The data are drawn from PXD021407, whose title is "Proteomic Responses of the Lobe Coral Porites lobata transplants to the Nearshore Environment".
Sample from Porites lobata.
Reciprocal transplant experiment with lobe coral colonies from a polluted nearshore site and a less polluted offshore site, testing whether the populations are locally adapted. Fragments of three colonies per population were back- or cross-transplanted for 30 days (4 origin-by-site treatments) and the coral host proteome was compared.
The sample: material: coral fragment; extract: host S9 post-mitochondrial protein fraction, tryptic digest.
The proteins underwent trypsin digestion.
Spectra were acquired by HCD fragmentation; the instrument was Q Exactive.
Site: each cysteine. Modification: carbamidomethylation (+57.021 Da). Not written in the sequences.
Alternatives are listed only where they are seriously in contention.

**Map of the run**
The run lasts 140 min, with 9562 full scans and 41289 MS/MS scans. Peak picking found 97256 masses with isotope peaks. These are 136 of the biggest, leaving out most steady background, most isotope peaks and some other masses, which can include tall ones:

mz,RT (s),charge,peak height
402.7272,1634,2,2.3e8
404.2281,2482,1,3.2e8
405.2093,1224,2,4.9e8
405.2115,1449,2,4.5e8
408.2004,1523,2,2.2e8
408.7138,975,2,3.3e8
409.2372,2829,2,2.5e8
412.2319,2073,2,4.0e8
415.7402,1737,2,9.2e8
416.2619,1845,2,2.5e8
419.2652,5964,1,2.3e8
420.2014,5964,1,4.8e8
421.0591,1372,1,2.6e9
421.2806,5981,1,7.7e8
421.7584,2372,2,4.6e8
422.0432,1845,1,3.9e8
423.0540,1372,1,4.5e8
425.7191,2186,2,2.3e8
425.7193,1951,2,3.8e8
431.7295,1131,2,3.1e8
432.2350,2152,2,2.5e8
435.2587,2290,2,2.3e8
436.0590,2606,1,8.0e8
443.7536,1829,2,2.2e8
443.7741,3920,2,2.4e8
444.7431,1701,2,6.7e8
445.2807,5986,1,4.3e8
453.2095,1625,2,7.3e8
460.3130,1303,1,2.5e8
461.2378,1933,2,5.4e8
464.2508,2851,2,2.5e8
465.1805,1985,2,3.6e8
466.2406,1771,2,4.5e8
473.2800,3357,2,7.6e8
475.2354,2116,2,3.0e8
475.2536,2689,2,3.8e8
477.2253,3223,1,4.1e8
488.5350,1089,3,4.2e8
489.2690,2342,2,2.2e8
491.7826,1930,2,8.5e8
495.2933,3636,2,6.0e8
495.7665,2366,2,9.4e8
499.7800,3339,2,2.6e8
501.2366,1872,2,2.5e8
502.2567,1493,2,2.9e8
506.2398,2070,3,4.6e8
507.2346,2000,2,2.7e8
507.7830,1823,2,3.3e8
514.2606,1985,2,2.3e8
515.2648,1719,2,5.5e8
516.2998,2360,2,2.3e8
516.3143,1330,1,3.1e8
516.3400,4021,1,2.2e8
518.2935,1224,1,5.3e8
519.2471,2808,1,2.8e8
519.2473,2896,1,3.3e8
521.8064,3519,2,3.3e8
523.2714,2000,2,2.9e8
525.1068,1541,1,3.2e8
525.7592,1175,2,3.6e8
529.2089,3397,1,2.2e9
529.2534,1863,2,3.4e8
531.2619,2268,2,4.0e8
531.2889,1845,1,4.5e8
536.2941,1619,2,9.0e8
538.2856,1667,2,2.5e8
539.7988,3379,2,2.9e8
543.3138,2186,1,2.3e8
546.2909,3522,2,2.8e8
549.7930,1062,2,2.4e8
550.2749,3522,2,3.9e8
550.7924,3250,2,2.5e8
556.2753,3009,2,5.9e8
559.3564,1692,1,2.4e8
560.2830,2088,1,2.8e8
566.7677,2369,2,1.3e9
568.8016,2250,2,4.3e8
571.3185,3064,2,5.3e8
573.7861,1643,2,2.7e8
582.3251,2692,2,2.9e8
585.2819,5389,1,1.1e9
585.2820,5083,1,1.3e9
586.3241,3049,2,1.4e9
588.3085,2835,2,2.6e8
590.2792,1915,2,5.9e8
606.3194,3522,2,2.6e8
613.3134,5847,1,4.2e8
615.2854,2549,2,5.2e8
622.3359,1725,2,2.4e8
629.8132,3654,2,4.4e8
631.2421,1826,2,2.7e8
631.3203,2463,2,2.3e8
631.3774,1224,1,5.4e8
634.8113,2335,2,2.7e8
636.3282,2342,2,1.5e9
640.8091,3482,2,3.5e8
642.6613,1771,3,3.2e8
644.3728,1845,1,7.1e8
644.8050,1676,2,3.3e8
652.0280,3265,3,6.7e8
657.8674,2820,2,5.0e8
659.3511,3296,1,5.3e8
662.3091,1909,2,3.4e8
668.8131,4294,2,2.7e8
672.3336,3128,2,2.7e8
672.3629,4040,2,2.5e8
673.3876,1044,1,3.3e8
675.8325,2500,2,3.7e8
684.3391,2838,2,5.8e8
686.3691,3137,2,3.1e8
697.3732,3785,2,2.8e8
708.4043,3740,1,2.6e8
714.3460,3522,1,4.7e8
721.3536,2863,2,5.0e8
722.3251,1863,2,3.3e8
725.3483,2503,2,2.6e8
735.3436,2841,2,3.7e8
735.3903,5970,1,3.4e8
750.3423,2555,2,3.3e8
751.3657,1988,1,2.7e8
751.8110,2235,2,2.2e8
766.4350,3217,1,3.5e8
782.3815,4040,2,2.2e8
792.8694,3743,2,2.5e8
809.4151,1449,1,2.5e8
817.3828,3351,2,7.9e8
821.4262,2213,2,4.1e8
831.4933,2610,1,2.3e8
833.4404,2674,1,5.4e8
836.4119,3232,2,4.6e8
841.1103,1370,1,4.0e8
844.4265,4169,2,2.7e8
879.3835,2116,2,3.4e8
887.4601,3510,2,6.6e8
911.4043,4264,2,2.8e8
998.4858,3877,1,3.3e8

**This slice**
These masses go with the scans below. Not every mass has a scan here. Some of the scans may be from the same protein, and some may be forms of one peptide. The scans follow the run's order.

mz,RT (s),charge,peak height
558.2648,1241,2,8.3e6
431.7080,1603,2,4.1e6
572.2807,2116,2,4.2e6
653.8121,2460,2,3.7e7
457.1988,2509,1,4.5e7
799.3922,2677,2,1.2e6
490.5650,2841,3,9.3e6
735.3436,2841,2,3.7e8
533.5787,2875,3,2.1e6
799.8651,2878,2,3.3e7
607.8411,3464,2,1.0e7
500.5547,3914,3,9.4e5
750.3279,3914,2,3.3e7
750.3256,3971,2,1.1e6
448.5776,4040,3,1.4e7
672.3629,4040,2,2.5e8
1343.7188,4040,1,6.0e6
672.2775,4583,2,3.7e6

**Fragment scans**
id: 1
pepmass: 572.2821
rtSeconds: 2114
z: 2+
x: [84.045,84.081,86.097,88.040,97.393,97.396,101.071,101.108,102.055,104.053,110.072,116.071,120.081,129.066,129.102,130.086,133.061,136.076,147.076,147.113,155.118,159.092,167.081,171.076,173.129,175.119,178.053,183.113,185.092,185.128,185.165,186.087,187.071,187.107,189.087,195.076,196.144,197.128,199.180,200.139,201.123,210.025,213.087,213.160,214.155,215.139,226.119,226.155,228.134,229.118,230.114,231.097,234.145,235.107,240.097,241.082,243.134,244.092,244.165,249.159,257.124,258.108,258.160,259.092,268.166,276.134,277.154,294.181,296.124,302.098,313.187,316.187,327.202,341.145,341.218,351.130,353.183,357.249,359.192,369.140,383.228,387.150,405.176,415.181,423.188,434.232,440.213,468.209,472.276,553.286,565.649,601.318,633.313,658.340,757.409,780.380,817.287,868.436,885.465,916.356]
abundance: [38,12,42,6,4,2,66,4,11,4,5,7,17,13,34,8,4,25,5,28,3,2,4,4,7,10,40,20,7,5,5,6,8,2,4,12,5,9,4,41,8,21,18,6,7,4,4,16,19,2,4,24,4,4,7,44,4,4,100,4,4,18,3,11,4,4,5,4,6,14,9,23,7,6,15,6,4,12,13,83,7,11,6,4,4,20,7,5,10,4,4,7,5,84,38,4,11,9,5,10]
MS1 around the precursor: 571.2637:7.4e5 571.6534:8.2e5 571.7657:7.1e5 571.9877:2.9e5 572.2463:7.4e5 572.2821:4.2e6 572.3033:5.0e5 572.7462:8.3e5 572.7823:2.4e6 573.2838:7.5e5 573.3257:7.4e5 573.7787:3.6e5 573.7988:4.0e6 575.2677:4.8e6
Annotation: imm(E-H2O) at 84.045; imm(K-NH3) at 84.081; imm(L/I) at 86.097; imm(D) at 88.040; imm(Q) at 101.071; imm(K) at 101.108; a1 at 102.055; y1-H2O at 129.102; y1-NH3 at 130.086; y1 at 147.113; int GE at 187.071; int QV-CO at 200.139; int DL-CO at 201.123; y2-H2O at 226.155; int QV at 228.134; int DL at 229.118; int EQ-CO at 230.114; a2 at 231.097; int EQ-H2O at 240.097; b2-H2O at 241.082; y2 at 244.165; int EQ at 258.108; b2 at 259.092; int GED at 302.098; y3 at 357.249; b3-H2O at 369.140; b3 at 387.150; int GEDL at 415.181; y8-H2O++ at 434.232; b4-H2O at 468.209; y4 at 472.276; y5 at 601.318; y6 at 658.340; y7 at 757.409; y8-NH3 at 868.436; y8 at 885.465
Possible identities:
#1 EEQVGEDLPK (very strong)

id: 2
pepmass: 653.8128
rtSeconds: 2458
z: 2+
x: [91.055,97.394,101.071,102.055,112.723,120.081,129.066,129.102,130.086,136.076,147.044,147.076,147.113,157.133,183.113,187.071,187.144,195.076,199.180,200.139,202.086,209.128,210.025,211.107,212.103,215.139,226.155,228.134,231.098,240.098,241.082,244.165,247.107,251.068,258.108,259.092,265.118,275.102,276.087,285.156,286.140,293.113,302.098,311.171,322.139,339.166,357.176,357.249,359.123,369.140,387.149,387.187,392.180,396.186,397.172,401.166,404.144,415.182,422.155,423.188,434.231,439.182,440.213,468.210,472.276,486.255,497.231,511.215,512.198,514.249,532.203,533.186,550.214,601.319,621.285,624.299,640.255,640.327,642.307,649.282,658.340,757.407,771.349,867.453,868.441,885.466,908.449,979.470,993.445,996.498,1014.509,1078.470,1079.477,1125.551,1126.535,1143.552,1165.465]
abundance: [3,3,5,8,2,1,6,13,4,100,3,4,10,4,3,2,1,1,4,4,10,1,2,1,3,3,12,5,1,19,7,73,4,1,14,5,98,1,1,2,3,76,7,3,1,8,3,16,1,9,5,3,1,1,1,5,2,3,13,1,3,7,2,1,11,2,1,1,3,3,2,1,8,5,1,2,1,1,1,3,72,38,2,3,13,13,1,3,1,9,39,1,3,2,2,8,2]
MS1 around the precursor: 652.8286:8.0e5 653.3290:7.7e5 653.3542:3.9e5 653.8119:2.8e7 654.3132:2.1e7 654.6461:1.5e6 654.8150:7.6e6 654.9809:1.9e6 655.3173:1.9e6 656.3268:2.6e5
Against scan 1, the neutral mass is about 163.06 Da heavier. Recurring here: that scan's y1, y2, y3, y4, y5, y6, y7 and y8. Moved by the same mass: scan 1's b2 to 422.155 (b3 here), b3 to 550.214 (b4 here).
Annotation: imm(Q) at 101.071; imm(E) at 102.055; y1-H2O at 129.102; y1-NH3 at 130.086; imm(Y) at 136.076; y1 at 147.113; int GE at 187.071; int QV-CO at 200.139; y2-H2O at 226.155; int QV at 228.134; int EE-CO at 231.098; int EQ-H2O at 240.098; int EE-H2O at 241.082; y2 at 244.165; int EQ at 258.108; int EE at 259.092; a2 at 265.118; b2-H2O at 275.102; int QVG at 285.156; int VGE at 286.140; b2 at 293.113; int GED at 302.098; int EQV-H2O at 339.166; int EQV at 357.176; y3 at 357.249; int EEQ-H2O at 369.140; int EEQ at 387.149; int VGED at 401.166; b3-H2O at 404.144; int GEDL at 415.182; b3 at 422.155; y8-H2O++ at 434.231; y4 at 472.276; b4-H2O at 532.203; b4-NH3 at 533.186; b4 at 550.214; y5 at 601.319; a5 at 621.285; y6-H2O at 640.327; b5 at 649.282; y6 at 658.340; y7 at 757.407; y8-H2O at 867.453; y8-NH3 at 868.441; y8 at 885.466; y9-H2O at 996.498; y9 at 1014.509; y10-H2O at 1125.551; y10-NH3 at 1126.535; y10 at 1143.552
Possible identities:
#1 YEEQVGEDLPK (very strong)

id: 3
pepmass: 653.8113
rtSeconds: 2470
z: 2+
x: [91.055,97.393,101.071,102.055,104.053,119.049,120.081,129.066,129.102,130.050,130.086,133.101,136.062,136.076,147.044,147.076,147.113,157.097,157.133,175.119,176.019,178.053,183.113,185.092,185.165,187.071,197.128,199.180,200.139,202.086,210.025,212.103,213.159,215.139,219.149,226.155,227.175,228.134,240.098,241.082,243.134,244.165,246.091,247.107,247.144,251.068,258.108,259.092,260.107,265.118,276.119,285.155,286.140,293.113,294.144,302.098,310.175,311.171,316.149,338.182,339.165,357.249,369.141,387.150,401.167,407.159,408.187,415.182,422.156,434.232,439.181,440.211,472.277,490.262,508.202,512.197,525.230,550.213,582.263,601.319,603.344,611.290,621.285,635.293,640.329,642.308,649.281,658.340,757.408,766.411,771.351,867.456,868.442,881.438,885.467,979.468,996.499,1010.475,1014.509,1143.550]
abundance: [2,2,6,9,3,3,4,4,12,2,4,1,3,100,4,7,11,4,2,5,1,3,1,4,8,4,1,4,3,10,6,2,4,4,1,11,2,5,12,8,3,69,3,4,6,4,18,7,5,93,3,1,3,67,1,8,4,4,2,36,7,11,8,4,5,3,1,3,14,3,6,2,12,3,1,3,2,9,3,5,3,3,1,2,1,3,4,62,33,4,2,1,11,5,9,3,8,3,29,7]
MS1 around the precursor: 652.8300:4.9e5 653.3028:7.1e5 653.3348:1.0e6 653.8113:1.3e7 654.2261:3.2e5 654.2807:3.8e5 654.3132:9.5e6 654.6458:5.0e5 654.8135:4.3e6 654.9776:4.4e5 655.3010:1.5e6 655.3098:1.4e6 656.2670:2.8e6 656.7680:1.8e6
The same precursor as scan 2 and at about the same time. Recurring here: scan 2's y3, y4, y5, y6, y7, y8, y9 and y10.
Annotation: imm(Q) at 101.071; imm(E) at 102.055; y1-H2O at 129.102; y1-NH3 at 130.086; imm(Y) at 136.076; y1 at 147.113; int VG at 157.097; int GE at 187.071; int QV-CO at 200.139; y2-H2O at 226.155; int QV at 228.134; int EQ-H2O at 240.098; int EE-H2O at 241.082; y2 at 244.165; int EQ at 258.108; int EE at 259.092; a2 at 265.118; int QVG at 285.155; int VGE at 286.140; b2 at 293.113; int GED at 302.098; y3 at 357.249; int EEQ-H2O at 369.141; int EEQ at 387.150; int VGED at 401.167; int GEDL at 415.182; b3 at 422.156; y8-H2O++ at 434.232; y4 at 472.277; b4 at 550.213; y5 at 601.319; a5 at 621.285; y6-H2O at 640.329; b5 at 649.281; y6 at 658.340; y7 at 757.408; y8-H2O at 867.456; y8-NH3 at 868.442; y8 at 885.467; y9-H2O at 996.499; y9 at 1014.509; y10 at 1143.550
Possible identities:
#1 YEEQVGEDLPK (very strong)

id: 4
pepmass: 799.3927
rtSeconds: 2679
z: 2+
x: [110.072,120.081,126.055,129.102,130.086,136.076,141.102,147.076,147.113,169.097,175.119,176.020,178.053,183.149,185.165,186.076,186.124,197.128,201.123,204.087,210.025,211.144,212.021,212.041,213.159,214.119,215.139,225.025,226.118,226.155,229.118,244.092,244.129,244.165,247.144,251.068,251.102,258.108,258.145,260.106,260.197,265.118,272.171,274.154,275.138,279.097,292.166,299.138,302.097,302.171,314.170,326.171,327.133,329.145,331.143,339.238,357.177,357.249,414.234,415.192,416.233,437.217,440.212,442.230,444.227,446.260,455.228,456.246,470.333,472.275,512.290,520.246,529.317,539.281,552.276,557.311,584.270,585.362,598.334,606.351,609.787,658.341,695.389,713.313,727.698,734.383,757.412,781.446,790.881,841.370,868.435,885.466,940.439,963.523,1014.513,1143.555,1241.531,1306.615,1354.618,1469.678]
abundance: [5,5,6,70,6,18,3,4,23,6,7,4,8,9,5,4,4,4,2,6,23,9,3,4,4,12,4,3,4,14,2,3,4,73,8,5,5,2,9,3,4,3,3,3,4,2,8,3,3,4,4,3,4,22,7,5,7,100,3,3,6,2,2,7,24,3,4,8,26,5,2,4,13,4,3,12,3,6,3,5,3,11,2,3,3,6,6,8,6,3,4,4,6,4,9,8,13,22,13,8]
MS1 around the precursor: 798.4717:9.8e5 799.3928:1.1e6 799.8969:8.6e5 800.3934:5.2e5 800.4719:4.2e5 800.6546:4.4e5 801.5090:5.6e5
Relative to scan 2, the neutral mass is about 291.16 Da heavier. The peaks in common include that scan's y2, y3, y4, y6, y7, y8, y9 and y10. Shifted by that mass: that scan's b2 to 584.270 (b4 here), b3 to 713.313 (b5 here), b4 to 841.370 (b6 here), b5 to 940.439 (b7 here).
Annotation: y1-H2O at 129.102; y1-NH3 at 130.086; imm(Y) at 136.076; y1 at 147.113; int LP-CO at 183.149; int DL-CO at 201.123; int LP at 211.144; y2-H2O at 226.155; int DL at 229.118; y2 at 244.165; int EQ at 258.108; b2-H2O at 274.154; b2-NH3 at 275.138; b2 at 292.166; int YY-CO at 299.138; int GED at 302.097; int DLP at 326.171; int YY at 327.133; y3-H2O at 339.238; int EQV at 357.177; y3 at 357.249; b3-H2O at 437.217; b3 at 455.228; y4 at 472.275; b4 at 584.270; y6 at 658.341; b5 at 713.313; y7 at 757.412; prec-NH3++ at 790.881; b6 at 841.370; y8-NH3 at 868.435; y8 at 885.466; b7 at 940.439; y9 at 1014.513; y10 at 1143.555; b10 at 1241.531; y11 at 1306.615; b11 at 1354.618; y12 at 1469.678
Possible identities:
#1 KYYEEQVGEDLPK (very strong)

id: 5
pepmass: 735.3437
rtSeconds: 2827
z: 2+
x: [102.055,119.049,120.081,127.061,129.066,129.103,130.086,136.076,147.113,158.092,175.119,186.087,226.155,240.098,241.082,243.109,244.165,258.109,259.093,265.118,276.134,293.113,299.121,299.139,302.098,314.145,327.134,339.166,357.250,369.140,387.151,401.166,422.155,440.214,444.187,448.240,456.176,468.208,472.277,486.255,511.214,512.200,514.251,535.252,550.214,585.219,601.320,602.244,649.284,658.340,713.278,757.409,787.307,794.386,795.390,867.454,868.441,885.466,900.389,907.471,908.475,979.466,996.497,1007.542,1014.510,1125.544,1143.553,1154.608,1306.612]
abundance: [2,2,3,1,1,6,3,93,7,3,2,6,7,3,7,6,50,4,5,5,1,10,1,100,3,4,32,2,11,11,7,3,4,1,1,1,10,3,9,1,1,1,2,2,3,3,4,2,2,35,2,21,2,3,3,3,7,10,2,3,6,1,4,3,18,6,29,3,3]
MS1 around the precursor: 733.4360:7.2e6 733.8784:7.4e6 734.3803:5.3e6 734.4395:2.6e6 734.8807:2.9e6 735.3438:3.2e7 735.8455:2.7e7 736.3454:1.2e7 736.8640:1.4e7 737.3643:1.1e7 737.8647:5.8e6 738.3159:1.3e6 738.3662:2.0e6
Against scan 4, the neutral mass is about 128.10 Da lighter. Shared peaks include scan 4's y3, y4, y6, y7, y8, y9, y10 and y11. Moved by the same mass: that scan's b3 to 327.134 (b2 here), b4 to 456.176 (b3 here), b5 to 585.219 (b4 here), b6 to 713.278 (b5 here).
Annotation: imm(E) at 102.055; y1-H2O at 129.103; y1-NH3 at 130.086; imm(Y) at 136.076; y1 at 147.113; y2-H2O at 226.155; int EQ-H2O at 240.098; int EE-H2O at 241.082; y2 at 244.165; int EQ at 258.109; int EE at 259.093; int YE-CO at 265.118; int YE at 293.113; a2 at 299.139; int GED at 302.098; b2 at 327.134; y3 at 357.250; int EEQ-H2O at 369.140; int EEQ at 387.151; int VGED at 401.166; int YEE at 422.155; b3 at 456.176; y4 at 472.277; int YEEQ at 550.214; b4 at 585.219; y5 at 601.320; y6 at 658.340; b5 at 713.278; y7 at 757.409; y8-H2O at 867.454; y8-NH3 at 868.441; y8 at 885.466; y9-H2O at 996.497; y9 at 1014.510; y10-H2O at 1125.544; y10 at 1143.553; y11 at 1306.612
Possible identities:
#1 YYEEQVGEDLPK (very strong)

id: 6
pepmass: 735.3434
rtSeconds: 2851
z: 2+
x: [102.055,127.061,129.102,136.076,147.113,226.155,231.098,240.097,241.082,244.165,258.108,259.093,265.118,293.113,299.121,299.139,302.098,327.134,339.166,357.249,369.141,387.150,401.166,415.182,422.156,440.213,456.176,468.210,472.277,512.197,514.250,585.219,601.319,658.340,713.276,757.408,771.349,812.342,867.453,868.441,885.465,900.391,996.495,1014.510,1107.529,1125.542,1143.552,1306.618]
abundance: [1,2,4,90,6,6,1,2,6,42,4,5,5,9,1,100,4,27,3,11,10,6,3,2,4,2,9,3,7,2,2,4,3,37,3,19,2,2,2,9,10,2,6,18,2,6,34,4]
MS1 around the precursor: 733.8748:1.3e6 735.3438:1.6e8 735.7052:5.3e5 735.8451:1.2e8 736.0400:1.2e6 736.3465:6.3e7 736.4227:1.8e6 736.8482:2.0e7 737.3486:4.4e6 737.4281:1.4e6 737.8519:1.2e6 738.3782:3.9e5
Same precursor as scan 5 and at about the same time. Shared peaks include scan 5's y4, y5, y6, y7, y8, y9, y10 and y11.
Annotation: imm(E) at 102.055; y1-H2O at 129.102; imm(Y) at 136.076; y1 at 147.113; y2-H2O at 226.155; int EE-CO at 231.098; int EQ-H2O at 240.097; int EE-H2O at 241.082; y2 at 244.165; int EQ at 258.108; int EE at 259.093; int YE-CO at 265.118; int YE at 293.113; a2 at 299.139; int GED at 302.098; b2 at 327.134; y3 at 357.249; int EEQ-H2O at 369.141; int EEQ at 387.150; int VGED at 401.166; int GEDL at 415.182; int YEE at 422.156; b3 at 456.176; y4 at 472.277; b4 at 585.219; y5 at 601.319; y6 at 658.340; b5 at 713.276; y7 at 757.408; b6 at 812.342; y8-H2O at 867.453; y8-NH3 at 868.441; y8 at 885.465; y9-H2O at 996.495; y9 at 1014.510; y10-H2O at 1125.542; y10 at 1143.552; y11 at 1306.618
Possible identities:
#1 YYEEQVGEDLPK (very strong)

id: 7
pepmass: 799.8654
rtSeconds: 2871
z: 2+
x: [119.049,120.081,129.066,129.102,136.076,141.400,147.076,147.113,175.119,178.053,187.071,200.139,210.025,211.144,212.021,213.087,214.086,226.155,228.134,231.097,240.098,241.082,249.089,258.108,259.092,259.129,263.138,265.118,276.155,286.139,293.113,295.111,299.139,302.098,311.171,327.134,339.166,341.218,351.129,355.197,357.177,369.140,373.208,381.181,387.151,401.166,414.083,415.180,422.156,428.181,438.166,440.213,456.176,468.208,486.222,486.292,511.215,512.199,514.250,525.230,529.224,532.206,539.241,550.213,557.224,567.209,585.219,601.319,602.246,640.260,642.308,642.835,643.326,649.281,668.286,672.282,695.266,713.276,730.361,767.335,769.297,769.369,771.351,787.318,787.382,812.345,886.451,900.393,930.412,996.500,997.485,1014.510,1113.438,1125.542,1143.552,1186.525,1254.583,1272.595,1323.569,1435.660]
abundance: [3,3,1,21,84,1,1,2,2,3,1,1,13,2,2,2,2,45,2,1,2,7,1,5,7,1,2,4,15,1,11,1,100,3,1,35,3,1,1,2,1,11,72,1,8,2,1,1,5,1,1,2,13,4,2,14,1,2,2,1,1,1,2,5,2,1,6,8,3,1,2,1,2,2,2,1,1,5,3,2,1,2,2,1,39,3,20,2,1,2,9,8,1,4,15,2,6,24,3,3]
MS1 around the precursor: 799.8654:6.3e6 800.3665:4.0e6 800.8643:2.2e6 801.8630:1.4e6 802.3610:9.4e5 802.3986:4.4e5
Compared with scan 5, the neutral mass is about 129.04 Da heavier. Shared peaks include scan 5's b2, b3, b4 and b5. Moved by the same mass: scan 5's y1 to 276.155 (y2 here), y2 to 373.208 (y3 here), y3 to 486.292 (y4 here), y4 to 601.319 (y5 here), y5 to 730.361 (y6 here).
Annotation: imm(Y) at 136.076; int GE at 187.071; int QV-CO at 200.139; int LP at 211.144; int PK at 226.155; int QV at 228.134; int EE-CO at 231.097; int EQ-H2O at 240.098; int EE-H2O at 241.082; int EQ at 258.108; int EE at 259.092; y2-NH3 at 259.129; int YE-CO at 265.118; y2 at 276.155; int VGE at 286.139; int YE at 293.113; a2 at 299.139; int GED at 302.098; b2 at 327.134; int EQV-H2O at 339.166; y3-H2O at 355.197; int EQV at 357.177; int EEQ-H2O at 369.140; y3 at 373.208; int EEQ at 387.151; int VGED at 401.166; int GEDL at 415.180; int YEE at 422.156; a3 at 428.181; b3-H2O at 438.166; b3 at 456.176; int EEQV at 486.222; y4 at 486.292; int YEEQ at 550.213; a4 at 557.224; b4-H2O at 567.209; b4 at 585.219; y5 at 601.319; b5-H2O at 695.266; b5 at 713.276; y6 at 730.361; y7-H2O at 769.369; y7 at 787.382; b6 at 812.345; y8 at 886.451; y9-H2O at 996.500; y9-NH3 at 997.485; y9 at 1014.510; b9 at 1113.438; y10-H2O at 1125.542; y10 at 1143.552; y11-H2O at 1254.583; y11 at 1272.595; b11 at 1323.569; y12 at 1435.660
Possible identities:
#1 YYEEQVGEDLPKE (very strong)

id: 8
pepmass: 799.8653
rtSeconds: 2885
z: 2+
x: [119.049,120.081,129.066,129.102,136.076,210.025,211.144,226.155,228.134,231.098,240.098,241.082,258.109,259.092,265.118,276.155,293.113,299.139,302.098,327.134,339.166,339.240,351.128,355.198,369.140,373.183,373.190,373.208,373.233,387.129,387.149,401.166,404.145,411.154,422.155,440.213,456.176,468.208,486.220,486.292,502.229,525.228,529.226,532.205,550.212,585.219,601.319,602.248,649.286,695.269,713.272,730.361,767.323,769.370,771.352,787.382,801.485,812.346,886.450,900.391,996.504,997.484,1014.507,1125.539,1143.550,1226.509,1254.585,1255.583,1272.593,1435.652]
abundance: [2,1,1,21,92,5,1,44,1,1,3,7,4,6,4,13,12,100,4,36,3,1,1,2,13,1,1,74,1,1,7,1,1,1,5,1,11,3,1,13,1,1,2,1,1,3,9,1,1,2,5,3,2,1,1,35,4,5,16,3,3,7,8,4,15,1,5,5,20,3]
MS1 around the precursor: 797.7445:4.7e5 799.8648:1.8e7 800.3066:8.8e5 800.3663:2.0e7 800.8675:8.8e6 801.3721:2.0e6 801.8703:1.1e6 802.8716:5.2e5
The same precursor as scan 7 and at about the same time. Recurring here: scan 7's y5, y6, y7, y8, y9, y10, y11 and y12.
Annotation: imm(Y) at 136.076; int LP at 211.144; int PK at 226.155; int QV at 228.134; int EE-CO at 231.098; int EQ-H2O at 240.098; int EE-H2O at 241.082; int EQ at 258.109; int EE at 259.092; int YE-CO at 265.118; y2 at 276.155; int YE at 293.113; a2 at 299.139; int GED at 302.098; b2 at 327.134; int LPK at 339.240; y3-H2O at 355.198; int EEQ-H2O at 369.140; y3 at 373.208; int EEQ at 387.149; int VGED at 401.166; int YEE-H2O at 404.145; int YEE at 422.155; b3 at 456.176; int EEQV at 486.220; y4 at 486.292; int YEEQ at 550.212; b4 at 585.219; y5 at 601.319; b5-H2O at 695.269; b5 at 713.272; y6 at 730.361; y7-H2O at 769.370; y7 at 787.382; b6 at 812.346; y8 at 886.450; y9-H2O at 996.504; y9-NH3 at 997.484; y9 at 1014.507; y10-H2O at 1125.539; y10 at 1143.550; b10 at 1226.509; y11-H2O at 1254.585; y11-H2O iso1 at 1255.583; y11 at 1272.593; y12 at 1435.652
Possible identities:
#1 YYEEQVGEDLPKE (very strong)

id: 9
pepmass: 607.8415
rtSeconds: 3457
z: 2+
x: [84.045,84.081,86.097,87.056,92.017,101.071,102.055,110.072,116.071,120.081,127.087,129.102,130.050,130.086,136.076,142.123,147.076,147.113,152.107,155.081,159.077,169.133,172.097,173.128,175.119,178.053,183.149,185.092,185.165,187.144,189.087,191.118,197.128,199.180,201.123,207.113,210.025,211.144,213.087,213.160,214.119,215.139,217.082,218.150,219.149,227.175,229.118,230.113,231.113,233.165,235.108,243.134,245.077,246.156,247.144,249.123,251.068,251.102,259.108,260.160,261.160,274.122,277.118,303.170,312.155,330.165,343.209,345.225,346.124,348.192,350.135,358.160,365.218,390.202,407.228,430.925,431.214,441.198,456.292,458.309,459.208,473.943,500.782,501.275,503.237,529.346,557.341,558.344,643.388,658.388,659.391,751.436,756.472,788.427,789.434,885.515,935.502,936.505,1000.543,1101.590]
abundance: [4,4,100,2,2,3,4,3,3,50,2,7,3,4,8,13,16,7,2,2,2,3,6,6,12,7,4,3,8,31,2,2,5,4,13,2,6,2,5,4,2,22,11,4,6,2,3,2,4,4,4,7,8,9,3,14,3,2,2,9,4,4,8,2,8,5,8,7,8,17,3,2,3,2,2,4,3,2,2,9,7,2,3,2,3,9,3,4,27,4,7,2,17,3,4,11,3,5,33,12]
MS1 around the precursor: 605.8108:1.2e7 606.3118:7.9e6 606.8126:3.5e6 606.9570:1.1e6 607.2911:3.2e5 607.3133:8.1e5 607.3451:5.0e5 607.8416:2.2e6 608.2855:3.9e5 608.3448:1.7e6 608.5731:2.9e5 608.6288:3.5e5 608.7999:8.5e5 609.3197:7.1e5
Annotation: imm(E-H2O) at 84.045; imm(L/I) at 86.097; imm(N) at 87.056; imm(E) at 102.055; y1 at 175.119; int LV-CO at 185.165; a2 at 187.144; int TD-CO at 189.087; b2-H2O at 197.128; int LV at 213.160; b2 at 215.139; int TD at 217.082; int EL at 243.134; int DE at 245.077; y2 at 246.156; b3-H2O at 312.155; b3 at 330.165; y3 at 345.225; int TDE at 346.124; int DEL at 358.160; a4 at 431.214; b4-H2O at 441.198; y4 at 458.309; b4 at 459.208; y5 at 529.346; y6 at 643.388; y7 at 756.472; y8 at 885.515; y9 at 1000.543; y10 at 1101.590
Possible identities:
#1 ITDELNALVAR (very strong)

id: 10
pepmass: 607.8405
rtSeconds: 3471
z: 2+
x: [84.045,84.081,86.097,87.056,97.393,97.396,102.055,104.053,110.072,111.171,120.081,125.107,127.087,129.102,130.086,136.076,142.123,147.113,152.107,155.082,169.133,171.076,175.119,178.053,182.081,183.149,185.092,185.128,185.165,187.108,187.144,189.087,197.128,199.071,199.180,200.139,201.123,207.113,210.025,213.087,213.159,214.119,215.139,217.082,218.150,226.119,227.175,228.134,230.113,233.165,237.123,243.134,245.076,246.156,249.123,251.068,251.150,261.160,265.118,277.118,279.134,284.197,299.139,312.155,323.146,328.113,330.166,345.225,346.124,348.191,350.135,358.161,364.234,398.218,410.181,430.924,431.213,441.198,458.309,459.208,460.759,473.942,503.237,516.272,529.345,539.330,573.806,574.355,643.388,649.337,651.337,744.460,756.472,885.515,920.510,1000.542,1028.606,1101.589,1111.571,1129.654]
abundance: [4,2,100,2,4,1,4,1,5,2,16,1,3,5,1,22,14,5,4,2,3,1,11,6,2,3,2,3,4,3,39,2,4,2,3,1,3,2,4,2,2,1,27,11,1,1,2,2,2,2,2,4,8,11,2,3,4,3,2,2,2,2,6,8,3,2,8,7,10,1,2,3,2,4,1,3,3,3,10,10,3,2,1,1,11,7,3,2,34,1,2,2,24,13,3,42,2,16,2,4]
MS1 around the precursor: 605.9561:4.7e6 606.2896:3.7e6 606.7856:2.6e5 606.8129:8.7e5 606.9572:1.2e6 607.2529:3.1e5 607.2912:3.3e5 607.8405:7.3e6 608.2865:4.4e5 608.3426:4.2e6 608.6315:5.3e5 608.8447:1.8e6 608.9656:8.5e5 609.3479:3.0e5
Same precursor as scan 9 and at about the same time. The peaks in common include scan 9's y3, y4, y5, y6, y7, y8, y9 and y10.
Annotation: imm(E-H2O) at 84.045; imm(L/I) at 86.097; imm(N) at 87.056; imm(E) at 102.055; y1 at 175.119; int AL at 185.128; int LV-CO at 185.165; a2 at 187.144; int TD-CO at 189.087; b2-H2O at 197.128; int TD-H2O at 199.071; int LN-CO at 200.139; int LV at 213.159; b2 at 215.139; int TD at 217.082; int LN at 228.134; int EL at 243.134; int DE at 245.076; y2 at 246.156; int ALV at 284.197; b3-H2O at 312.155; int TDE-H2O at 328.113; b3 at 330.166; y3 at 345.225; int TDE at 346.124; int DEL at 358.161; a4 at 431.213; b4-H2O at 441.198; y4 at 458.309; b4 at 459.208; y5 at 529.345; y6 at 643.388; y7 at 756.472; y8 at 885.515; y9 at 1000.542; y10 at 1101.589
Possible identities:
#1 ITDELNALVAR (very strong)

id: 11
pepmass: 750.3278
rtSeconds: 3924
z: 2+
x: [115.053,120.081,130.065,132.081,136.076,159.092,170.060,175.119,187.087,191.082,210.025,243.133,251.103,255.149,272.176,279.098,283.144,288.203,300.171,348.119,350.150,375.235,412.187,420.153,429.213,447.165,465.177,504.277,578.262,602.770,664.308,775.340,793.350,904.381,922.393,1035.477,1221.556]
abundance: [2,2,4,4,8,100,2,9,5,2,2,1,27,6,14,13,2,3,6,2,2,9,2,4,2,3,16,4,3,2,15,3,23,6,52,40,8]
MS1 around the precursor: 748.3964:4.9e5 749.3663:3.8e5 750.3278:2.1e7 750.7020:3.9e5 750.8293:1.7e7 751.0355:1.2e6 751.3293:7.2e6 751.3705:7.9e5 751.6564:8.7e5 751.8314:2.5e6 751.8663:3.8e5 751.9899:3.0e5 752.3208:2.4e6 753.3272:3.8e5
Annotation: imm(Y) at 136.076; imm(W) at 159.092; y1 at 175.119; int LE at 243.133; a2 at 251.103; int WL-CO at 272.176; b2 at 279.098; y2 at 288.203; int WL at 300.171; int YW at 350.150; y3 at 375.235; int WLE at 429.213; b3-H2O at 447.165; b3 at 465.177; y4 at 504.277; b4 at 578.262; y9-NH3++ at 602.770; y5 at 664.308; y6-H2O at 775.340; y6 at 793.350; y7-H2O at 904.381; y7 at 922.393; y8 at 1035.477; y9 at 1221.556
Possible identities:
#1 DYWLEECESLR (very strong)

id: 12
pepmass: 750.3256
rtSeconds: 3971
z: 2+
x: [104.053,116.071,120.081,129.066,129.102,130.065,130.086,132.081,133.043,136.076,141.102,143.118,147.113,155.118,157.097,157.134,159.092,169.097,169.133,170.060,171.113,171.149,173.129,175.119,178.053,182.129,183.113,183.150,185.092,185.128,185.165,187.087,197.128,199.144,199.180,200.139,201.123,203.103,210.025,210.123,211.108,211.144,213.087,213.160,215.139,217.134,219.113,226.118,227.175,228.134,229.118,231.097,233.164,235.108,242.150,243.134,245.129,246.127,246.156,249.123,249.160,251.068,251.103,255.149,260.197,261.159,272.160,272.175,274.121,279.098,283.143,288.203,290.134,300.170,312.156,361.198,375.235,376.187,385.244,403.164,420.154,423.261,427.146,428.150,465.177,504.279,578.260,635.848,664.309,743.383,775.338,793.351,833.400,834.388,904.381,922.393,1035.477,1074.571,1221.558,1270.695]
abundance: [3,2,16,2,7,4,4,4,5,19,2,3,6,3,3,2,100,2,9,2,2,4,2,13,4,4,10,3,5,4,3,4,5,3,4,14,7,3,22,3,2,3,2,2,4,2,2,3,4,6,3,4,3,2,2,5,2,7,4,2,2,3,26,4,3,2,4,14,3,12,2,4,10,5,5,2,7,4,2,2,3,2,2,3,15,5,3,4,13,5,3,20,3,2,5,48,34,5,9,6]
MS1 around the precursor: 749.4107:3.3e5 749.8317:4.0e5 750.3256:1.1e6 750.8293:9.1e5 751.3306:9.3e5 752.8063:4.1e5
Same precursor as scan 11. Recurring here: that scan's y2, y3, y4, y5, y6, y7, y8 and y9.
Annotation: imm(C(cam)) at 133.043; imm(Y) at 136.076; imm(W) at 159.092; int SL-CO at 173.129; y1 at 175.119; int SL-H2O at 183.113; int SL at 201.123; int LE-CO at 215.139; int LE at 243.134; a2 at 251.103; int WL-CO at 272.175; b2 at 279.098; y2 at 288.203; int WL at 300.170; y3 at 375.235; b3 at 465.177; y4 at 504.279; b4 at 578.260; y5 at 664.309; y6-H2O at 775.338; y6 at 793.351; y7-H2O at 904.381; y7 at 922.393; y8 at 1035.477; y9 at 1221.558
Possible identities:
#1 DYWLEECESLR (very strong)

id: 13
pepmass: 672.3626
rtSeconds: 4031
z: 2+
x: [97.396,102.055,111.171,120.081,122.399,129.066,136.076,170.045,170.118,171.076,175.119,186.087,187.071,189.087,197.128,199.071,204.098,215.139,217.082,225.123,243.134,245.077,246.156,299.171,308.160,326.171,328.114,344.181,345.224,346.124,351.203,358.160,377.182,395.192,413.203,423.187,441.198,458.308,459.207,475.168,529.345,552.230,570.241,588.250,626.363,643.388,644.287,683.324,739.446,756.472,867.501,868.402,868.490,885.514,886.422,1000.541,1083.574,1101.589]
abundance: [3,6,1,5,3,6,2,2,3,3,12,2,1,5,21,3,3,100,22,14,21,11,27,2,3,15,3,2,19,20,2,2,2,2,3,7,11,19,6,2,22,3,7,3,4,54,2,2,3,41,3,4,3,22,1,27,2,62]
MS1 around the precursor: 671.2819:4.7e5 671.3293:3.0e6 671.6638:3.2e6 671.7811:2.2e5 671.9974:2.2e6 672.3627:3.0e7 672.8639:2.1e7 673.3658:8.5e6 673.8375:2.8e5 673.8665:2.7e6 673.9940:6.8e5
Against scan 9, the neutral mass is about 129.04 Da heavier. Shared peaks include scan 9's y3, y4, y5, y6, y7, y8, y9 and y10. Moved by the same mass: scan 9's b2 to 344.181 (b3 here), b3 to 459.207 (b4 here), b4 to 588.250 (b5 here).
Annotation: a1 at 102.055; y1 at 175.119; int NA at 186.087; int TD-CO at 189.087; int TD-H2O at 199.071; a2 at 215.139; int TD at 217.082; b2-H2O at 225.123; b2 at 243.134; int DE at 245.077; y2 at 246.156; int LNA at 299.171; b3-H2O at 326.171; int TDE-H2O at 328.114; b3 at 344.181; y3 at 345.224; int TDE at 346.124; int DEL at 358.160; b4-H2O at 441.198; y4 at 458.308; b4 at 459.207; y5 at 529.345; b5-H2O at 570.241; b5 at 588.250; y6-NH3 at 626.363; y6 at 643.388; b6-H2O at 683.324; y7-NH3 at 739.446; y7 at 756.472; y8-H2O at 867.501; b8-H2O at 868.402; y8-NH3 at 868.490; y8 at 885.514; b8 at 886.422; y9 at 1000.541; y10-H2O at 1083.574; y10 at 1101.589
Possible identities:
#1 EITDELNALVAR (very strong)

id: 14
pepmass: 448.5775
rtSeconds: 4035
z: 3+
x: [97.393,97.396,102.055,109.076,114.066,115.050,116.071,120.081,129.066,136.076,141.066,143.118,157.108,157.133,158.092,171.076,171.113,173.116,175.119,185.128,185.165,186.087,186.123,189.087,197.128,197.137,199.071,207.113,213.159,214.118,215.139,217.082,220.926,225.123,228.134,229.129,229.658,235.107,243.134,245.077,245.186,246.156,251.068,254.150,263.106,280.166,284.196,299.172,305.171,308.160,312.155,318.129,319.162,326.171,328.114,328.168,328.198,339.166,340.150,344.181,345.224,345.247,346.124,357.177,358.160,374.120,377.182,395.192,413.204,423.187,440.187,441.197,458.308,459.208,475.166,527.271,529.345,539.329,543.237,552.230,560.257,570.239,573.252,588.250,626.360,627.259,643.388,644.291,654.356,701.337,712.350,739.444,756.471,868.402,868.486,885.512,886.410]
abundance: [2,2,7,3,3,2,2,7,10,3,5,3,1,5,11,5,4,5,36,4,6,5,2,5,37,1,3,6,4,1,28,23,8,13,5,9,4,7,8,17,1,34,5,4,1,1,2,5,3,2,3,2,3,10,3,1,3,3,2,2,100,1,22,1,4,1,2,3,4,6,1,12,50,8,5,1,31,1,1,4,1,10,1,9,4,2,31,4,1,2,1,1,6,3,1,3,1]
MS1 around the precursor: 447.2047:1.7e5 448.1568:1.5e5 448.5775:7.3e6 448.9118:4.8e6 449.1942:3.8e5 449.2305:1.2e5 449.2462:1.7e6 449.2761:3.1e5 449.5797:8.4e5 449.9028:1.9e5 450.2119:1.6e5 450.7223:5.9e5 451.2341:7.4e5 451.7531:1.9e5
The same neutral mass as scan 13, at another charge and at about the same time. Recurring here: that scan's y1, y2, y3, y4, y5, y6, y7 and y8.
Annotation: a1 at 102.055; int VA-CO at 143.118; y1-H2O at 157.108; int AL-CO at 157.133; y1-NH3 at 158.092; int VA at 171.113; y3++ at 173.116; y1 at 175.119; int AL at 185.128; int LV-CO at 185.165; int NA at 186.087; int TD-CO at 189.087; int TD-H2O at 199.071; int LV at 213.159; a2 at 215.139; int TD at 217.082; b2-H2O at 225.123; int LN at 228.134; y2-NH3 at 229.129; y4++ at 229.658; b2 at 243.134; int DE at 245.077; y2 at 246.156; int ALV at 284.196; int LNA at 299.172; b3-H2O at 326.171; int TDE-H2O at 328.114; y3-NH3 at 328.198; int ELN-H2O at 339.166; int DEL-H2O at 340.150; b3 at 344.181; y3 at 345.224; int TDE at 346.124; int ELN at 357.177; int DEL at 358.160; b4-H2O at 441.197; y4 at 458.308; b4 at 459.208; y5 at 529.345; a5 at 560.257; b5-H2O at 570.239; b5 at 588.250; y6-NH3 at 626.360; y6 at 643.388; b6 at 701.337; y7-NH3 at 739.444; y7 at 756.471; b8-H2O at 868.402; y8-NH3 at 868.486; y8 at 885.512; b8 at 886.410
Possible identities:
#1 EITDELNALVAR (very strong)

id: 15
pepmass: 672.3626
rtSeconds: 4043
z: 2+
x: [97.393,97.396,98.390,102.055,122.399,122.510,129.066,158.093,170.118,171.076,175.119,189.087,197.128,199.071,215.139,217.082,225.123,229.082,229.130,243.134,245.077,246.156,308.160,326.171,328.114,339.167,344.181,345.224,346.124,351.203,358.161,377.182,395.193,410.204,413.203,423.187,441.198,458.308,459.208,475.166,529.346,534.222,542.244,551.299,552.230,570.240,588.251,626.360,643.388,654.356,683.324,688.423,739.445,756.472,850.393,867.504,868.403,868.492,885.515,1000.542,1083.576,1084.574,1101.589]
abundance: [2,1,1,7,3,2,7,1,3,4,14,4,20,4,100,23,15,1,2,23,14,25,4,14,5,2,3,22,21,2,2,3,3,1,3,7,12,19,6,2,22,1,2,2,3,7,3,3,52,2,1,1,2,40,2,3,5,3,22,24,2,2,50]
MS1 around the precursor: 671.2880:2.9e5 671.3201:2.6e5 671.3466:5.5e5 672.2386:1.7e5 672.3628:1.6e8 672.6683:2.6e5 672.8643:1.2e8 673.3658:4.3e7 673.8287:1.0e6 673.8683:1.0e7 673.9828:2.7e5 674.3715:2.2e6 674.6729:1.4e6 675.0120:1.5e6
The same precursor as scan 13 and at about the same time. The peaks in common include scan 13's y3, y4, y5, y6, y7, y8, y9 and y10.
Annotation: a1 at 102.055; y1-NH3 at 158.093; y1 at 175.119; int TD-CO at 189.087; int TD-H2O at 199.071; a2 at 215.139; int TD at 217.082; b2-H2O at 225.123; y2-NH3 at 229.130; b2 at 243.134; int DE at 245.077; y2 at 246.156; b3-H2O at 326.171; int TDE-H2O at 328.114; b3 at 344.181; y3 at 345.224; int TDE at 346.124; int DEL at 358.161; b4-H2O at 441.198; y4 at 458.308; b4 at 459.208; y5 at 529.346; y10++ at 551.299; b5-H2O at 570.240; b5 at 588.251; y6-NH3 at 626.360; y6 at 643.388; b6-H2O at 683.324; y7-NH3 at 739.445; y7 at 756.472; y8-H2O at 867.504; b8-H2O at 868.403; y8-NH3 at 868.492; y8 at 885.515; y9 at 1000.542; y10-H2O at 1083.576; y10-H2O iso1 at 1084.574; y10 at 1101.589
Possible identities:
#1 EITDELNALVAR (very strong)

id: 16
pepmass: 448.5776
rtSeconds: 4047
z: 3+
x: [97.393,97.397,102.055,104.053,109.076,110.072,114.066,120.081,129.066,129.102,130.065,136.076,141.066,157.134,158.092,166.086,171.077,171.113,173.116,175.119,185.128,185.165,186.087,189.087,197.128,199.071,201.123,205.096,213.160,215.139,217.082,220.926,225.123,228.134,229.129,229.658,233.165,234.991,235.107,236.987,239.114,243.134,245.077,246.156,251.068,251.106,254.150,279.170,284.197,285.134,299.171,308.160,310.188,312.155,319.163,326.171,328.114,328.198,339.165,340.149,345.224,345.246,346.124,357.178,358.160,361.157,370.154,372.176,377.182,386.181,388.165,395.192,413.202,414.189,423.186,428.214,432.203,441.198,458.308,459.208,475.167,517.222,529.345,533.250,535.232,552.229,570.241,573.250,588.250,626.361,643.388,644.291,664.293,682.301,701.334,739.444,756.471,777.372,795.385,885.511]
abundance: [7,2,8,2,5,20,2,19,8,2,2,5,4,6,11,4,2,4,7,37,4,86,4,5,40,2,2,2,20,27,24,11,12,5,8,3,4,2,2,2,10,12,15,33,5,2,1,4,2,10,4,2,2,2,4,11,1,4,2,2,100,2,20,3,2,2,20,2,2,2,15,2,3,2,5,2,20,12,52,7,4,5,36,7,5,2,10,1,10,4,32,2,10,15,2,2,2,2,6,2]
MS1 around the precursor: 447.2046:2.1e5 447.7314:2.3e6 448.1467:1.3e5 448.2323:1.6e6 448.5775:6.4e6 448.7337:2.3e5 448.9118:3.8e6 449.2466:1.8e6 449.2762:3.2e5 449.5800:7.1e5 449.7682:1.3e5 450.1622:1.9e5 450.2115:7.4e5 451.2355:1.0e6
Same precursor as scan 14 and at about the same time. Recurring here: that scan's y3, y3++, y4, y4++, y5, y6, y7 and y8.
Annotation: a1 at 102.055; int AL-CO at 157.134; y1-NH3 at 158.092; int VA at 171.113; y3++ at 173.116; y1 at 175.119; int AL at 185.128; int LV-CO at 185.165; int NA at 186.087; int TD-CO at 189.087; int TD-H2O at 199.071; int LV at 213.160; a2 at 215.139; int TD at 217.082; b2-H2O at 225.123; int LN at 228.134; y2-NH3 at 229.129; y4++ at 229.658; b2 at 243.134; int DE at 245.077; y2 at 246.156; int ALV at 284.197; int LNA at 299.171; b3-H2O at 326.171; int TDE-H2O at 328.114; y3-NH3 at 328.198; int ELN-H2O at 339.165; int DEL-H2O at 340.149; y3 at 345.224; int TDE at 346.124; int ELN at 357.178; int DEL at 358.160; int ELNA at 428.214; b4-H2O at 441.198; y4 at 458.308; b4 at 459.208; y5 at 529.345; b5-H2O at 570.241; b5 at 588.250; y6-NH3 at 626.361; y6 at 643.388; b6 at 701.334; y7-NH3 at 739.444; y7 at 756.471; y8 at 885.511
Possible identities:
#1 EITDELNALVAR (very strong)

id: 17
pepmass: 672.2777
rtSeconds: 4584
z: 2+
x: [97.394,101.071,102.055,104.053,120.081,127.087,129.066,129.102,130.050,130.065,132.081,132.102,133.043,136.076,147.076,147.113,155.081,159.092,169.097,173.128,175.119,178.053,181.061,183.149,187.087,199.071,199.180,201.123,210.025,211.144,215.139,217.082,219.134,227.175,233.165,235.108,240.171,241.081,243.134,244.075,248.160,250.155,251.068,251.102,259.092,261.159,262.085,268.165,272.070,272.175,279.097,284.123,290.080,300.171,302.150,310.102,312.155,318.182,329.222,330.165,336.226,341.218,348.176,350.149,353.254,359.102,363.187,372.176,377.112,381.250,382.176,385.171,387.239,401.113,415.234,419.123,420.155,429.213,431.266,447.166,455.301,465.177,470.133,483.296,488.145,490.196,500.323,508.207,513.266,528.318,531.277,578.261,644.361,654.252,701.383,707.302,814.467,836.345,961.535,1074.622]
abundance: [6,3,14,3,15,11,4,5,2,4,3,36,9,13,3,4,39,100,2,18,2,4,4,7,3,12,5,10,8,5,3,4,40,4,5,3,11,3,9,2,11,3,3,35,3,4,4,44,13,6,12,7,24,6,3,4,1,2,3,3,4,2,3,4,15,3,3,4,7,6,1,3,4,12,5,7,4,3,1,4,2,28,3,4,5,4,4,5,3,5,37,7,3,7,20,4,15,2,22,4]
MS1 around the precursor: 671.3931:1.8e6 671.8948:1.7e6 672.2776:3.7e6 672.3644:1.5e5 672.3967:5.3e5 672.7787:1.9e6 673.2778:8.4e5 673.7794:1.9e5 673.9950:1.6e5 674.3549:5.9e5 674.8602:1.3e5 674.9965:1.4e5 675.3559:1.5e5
Against scan 12, this peptide measures about 156.10 Da lighter. The peaks in common include scan 12's b2, b3 and b4. Shifted by that mass: scan 12's y2 to 132.102 (y1 here), y3 to 219.134 (y2 here), y4 to 348.176 (y3 here), y5 to 508.207 (y4 here).
Annotation: imm(E) at 102.055; y1 at 132.102; imm(C(cam)) at 133.043; imm(Y) at 136.076; imm(W) at 159.092; y2-H2O at 201.123; y2 at 219.134; a2 at 251.102; b2 at 279.097; y3-H2O at 330.165; y3 at 348.176; int CES-H2O at 359.102; int LEE at 372.176; int CES at 377.112; int EEC-H2O at 401.113; int EEC at 419.123; int WLE at 429.213; b3-H2O at 447.166; b3 at 465.177; y4-H2O at 490.196; y4 at 508.207; b4 at 578.261; b5 at 707.302; b6 at 836.345
Possible identities:
#1 DYWLEECESL (very strong)

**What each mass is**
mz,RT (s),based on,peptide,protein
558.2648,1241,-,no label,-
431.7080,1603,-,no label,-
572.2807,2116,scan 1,EEQVGEDLPK,phosphoenolpyruvate carboxykinase (GTP) (A0ABN8QBF0)
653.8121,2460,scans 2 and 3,YEEQVGEDLPK,phosphoenolpyruvate carboxykinase (GTP) (A0ABN8QBF0)
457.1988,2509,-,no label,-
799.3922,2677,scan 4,KYYEEQVGEDLPK,phosphoenolpyruvate carboxykinase (GTP) (A0ABN8QBF0)
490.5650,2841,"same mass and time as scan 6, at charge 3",YYEEQVGEDLPK,phosphoenolpyruvate carboxykinase (GTP) (A0ABN8QBF0)
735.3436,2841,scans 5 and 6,YYEEQVGEDLPK,phosphoenolpyruvate carboxykinase (GTP) (A0ABN8QBF0)
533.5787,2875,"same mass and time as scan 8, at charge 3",YYEEQVGEDLPKE,phosphoenolpyruvate carboxykinase (GTP) (A0ABN8QBF0)
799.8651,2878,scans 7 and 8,YYEEQVGEDLPKE,phosphoenolpyruvate carboxykinase (GTP) (A0ABN8QBF0)
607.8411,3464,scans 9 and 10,ITDELNALVAR,phosphoenolpyruvate carboxykinase (GTP) (A0ABN8QBF0)
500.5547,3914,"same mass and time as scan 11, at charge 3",DYWLEECESLR,phosphoenolpyruvate carboxykinase (GTP) (A0ABN8QBF0)
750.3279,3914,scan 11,DYWLEECESLR,phosphoenolpyruvate carboxykinase (GTP) (A0ABN8QBF0)
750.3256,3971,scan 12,DYWLEECESLR,phosphoenolpyruvate carboxykinase (GTP) (A0ABN8QBF0)
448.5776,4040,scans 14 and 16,EITDELNALVAR,phosphoenolpyruvate carboxykinase (GTP) (A0ABN8QBF0)
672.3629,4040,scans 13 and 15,EITDELNALVAR,phosphoenolpyruvate carboxykinase (GTP) (A0ABN8QBF0)
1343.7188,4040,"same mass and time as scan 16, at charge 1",EITDELNALVAR,phosphoenolpyruvate carboxykinase (GTP) (A0ABN8QBF0)
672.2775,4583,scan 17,DYWLEECESL,phosphoenolpyruvate carboxykinase (GTP) (A0ABN8QBF0)

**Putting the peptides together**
- Scans 1, 2, 3, 4, 5, 6, 7, 8, 9, 10, 11, 12, 13, 14, 15, 16 and 17: 9 peptides of phosphoenolpyruvate carboxykinase (GTP) (PLOB_00004381, A0ABN8QBF0). These scans cover residues 587-622 of its 626 residues.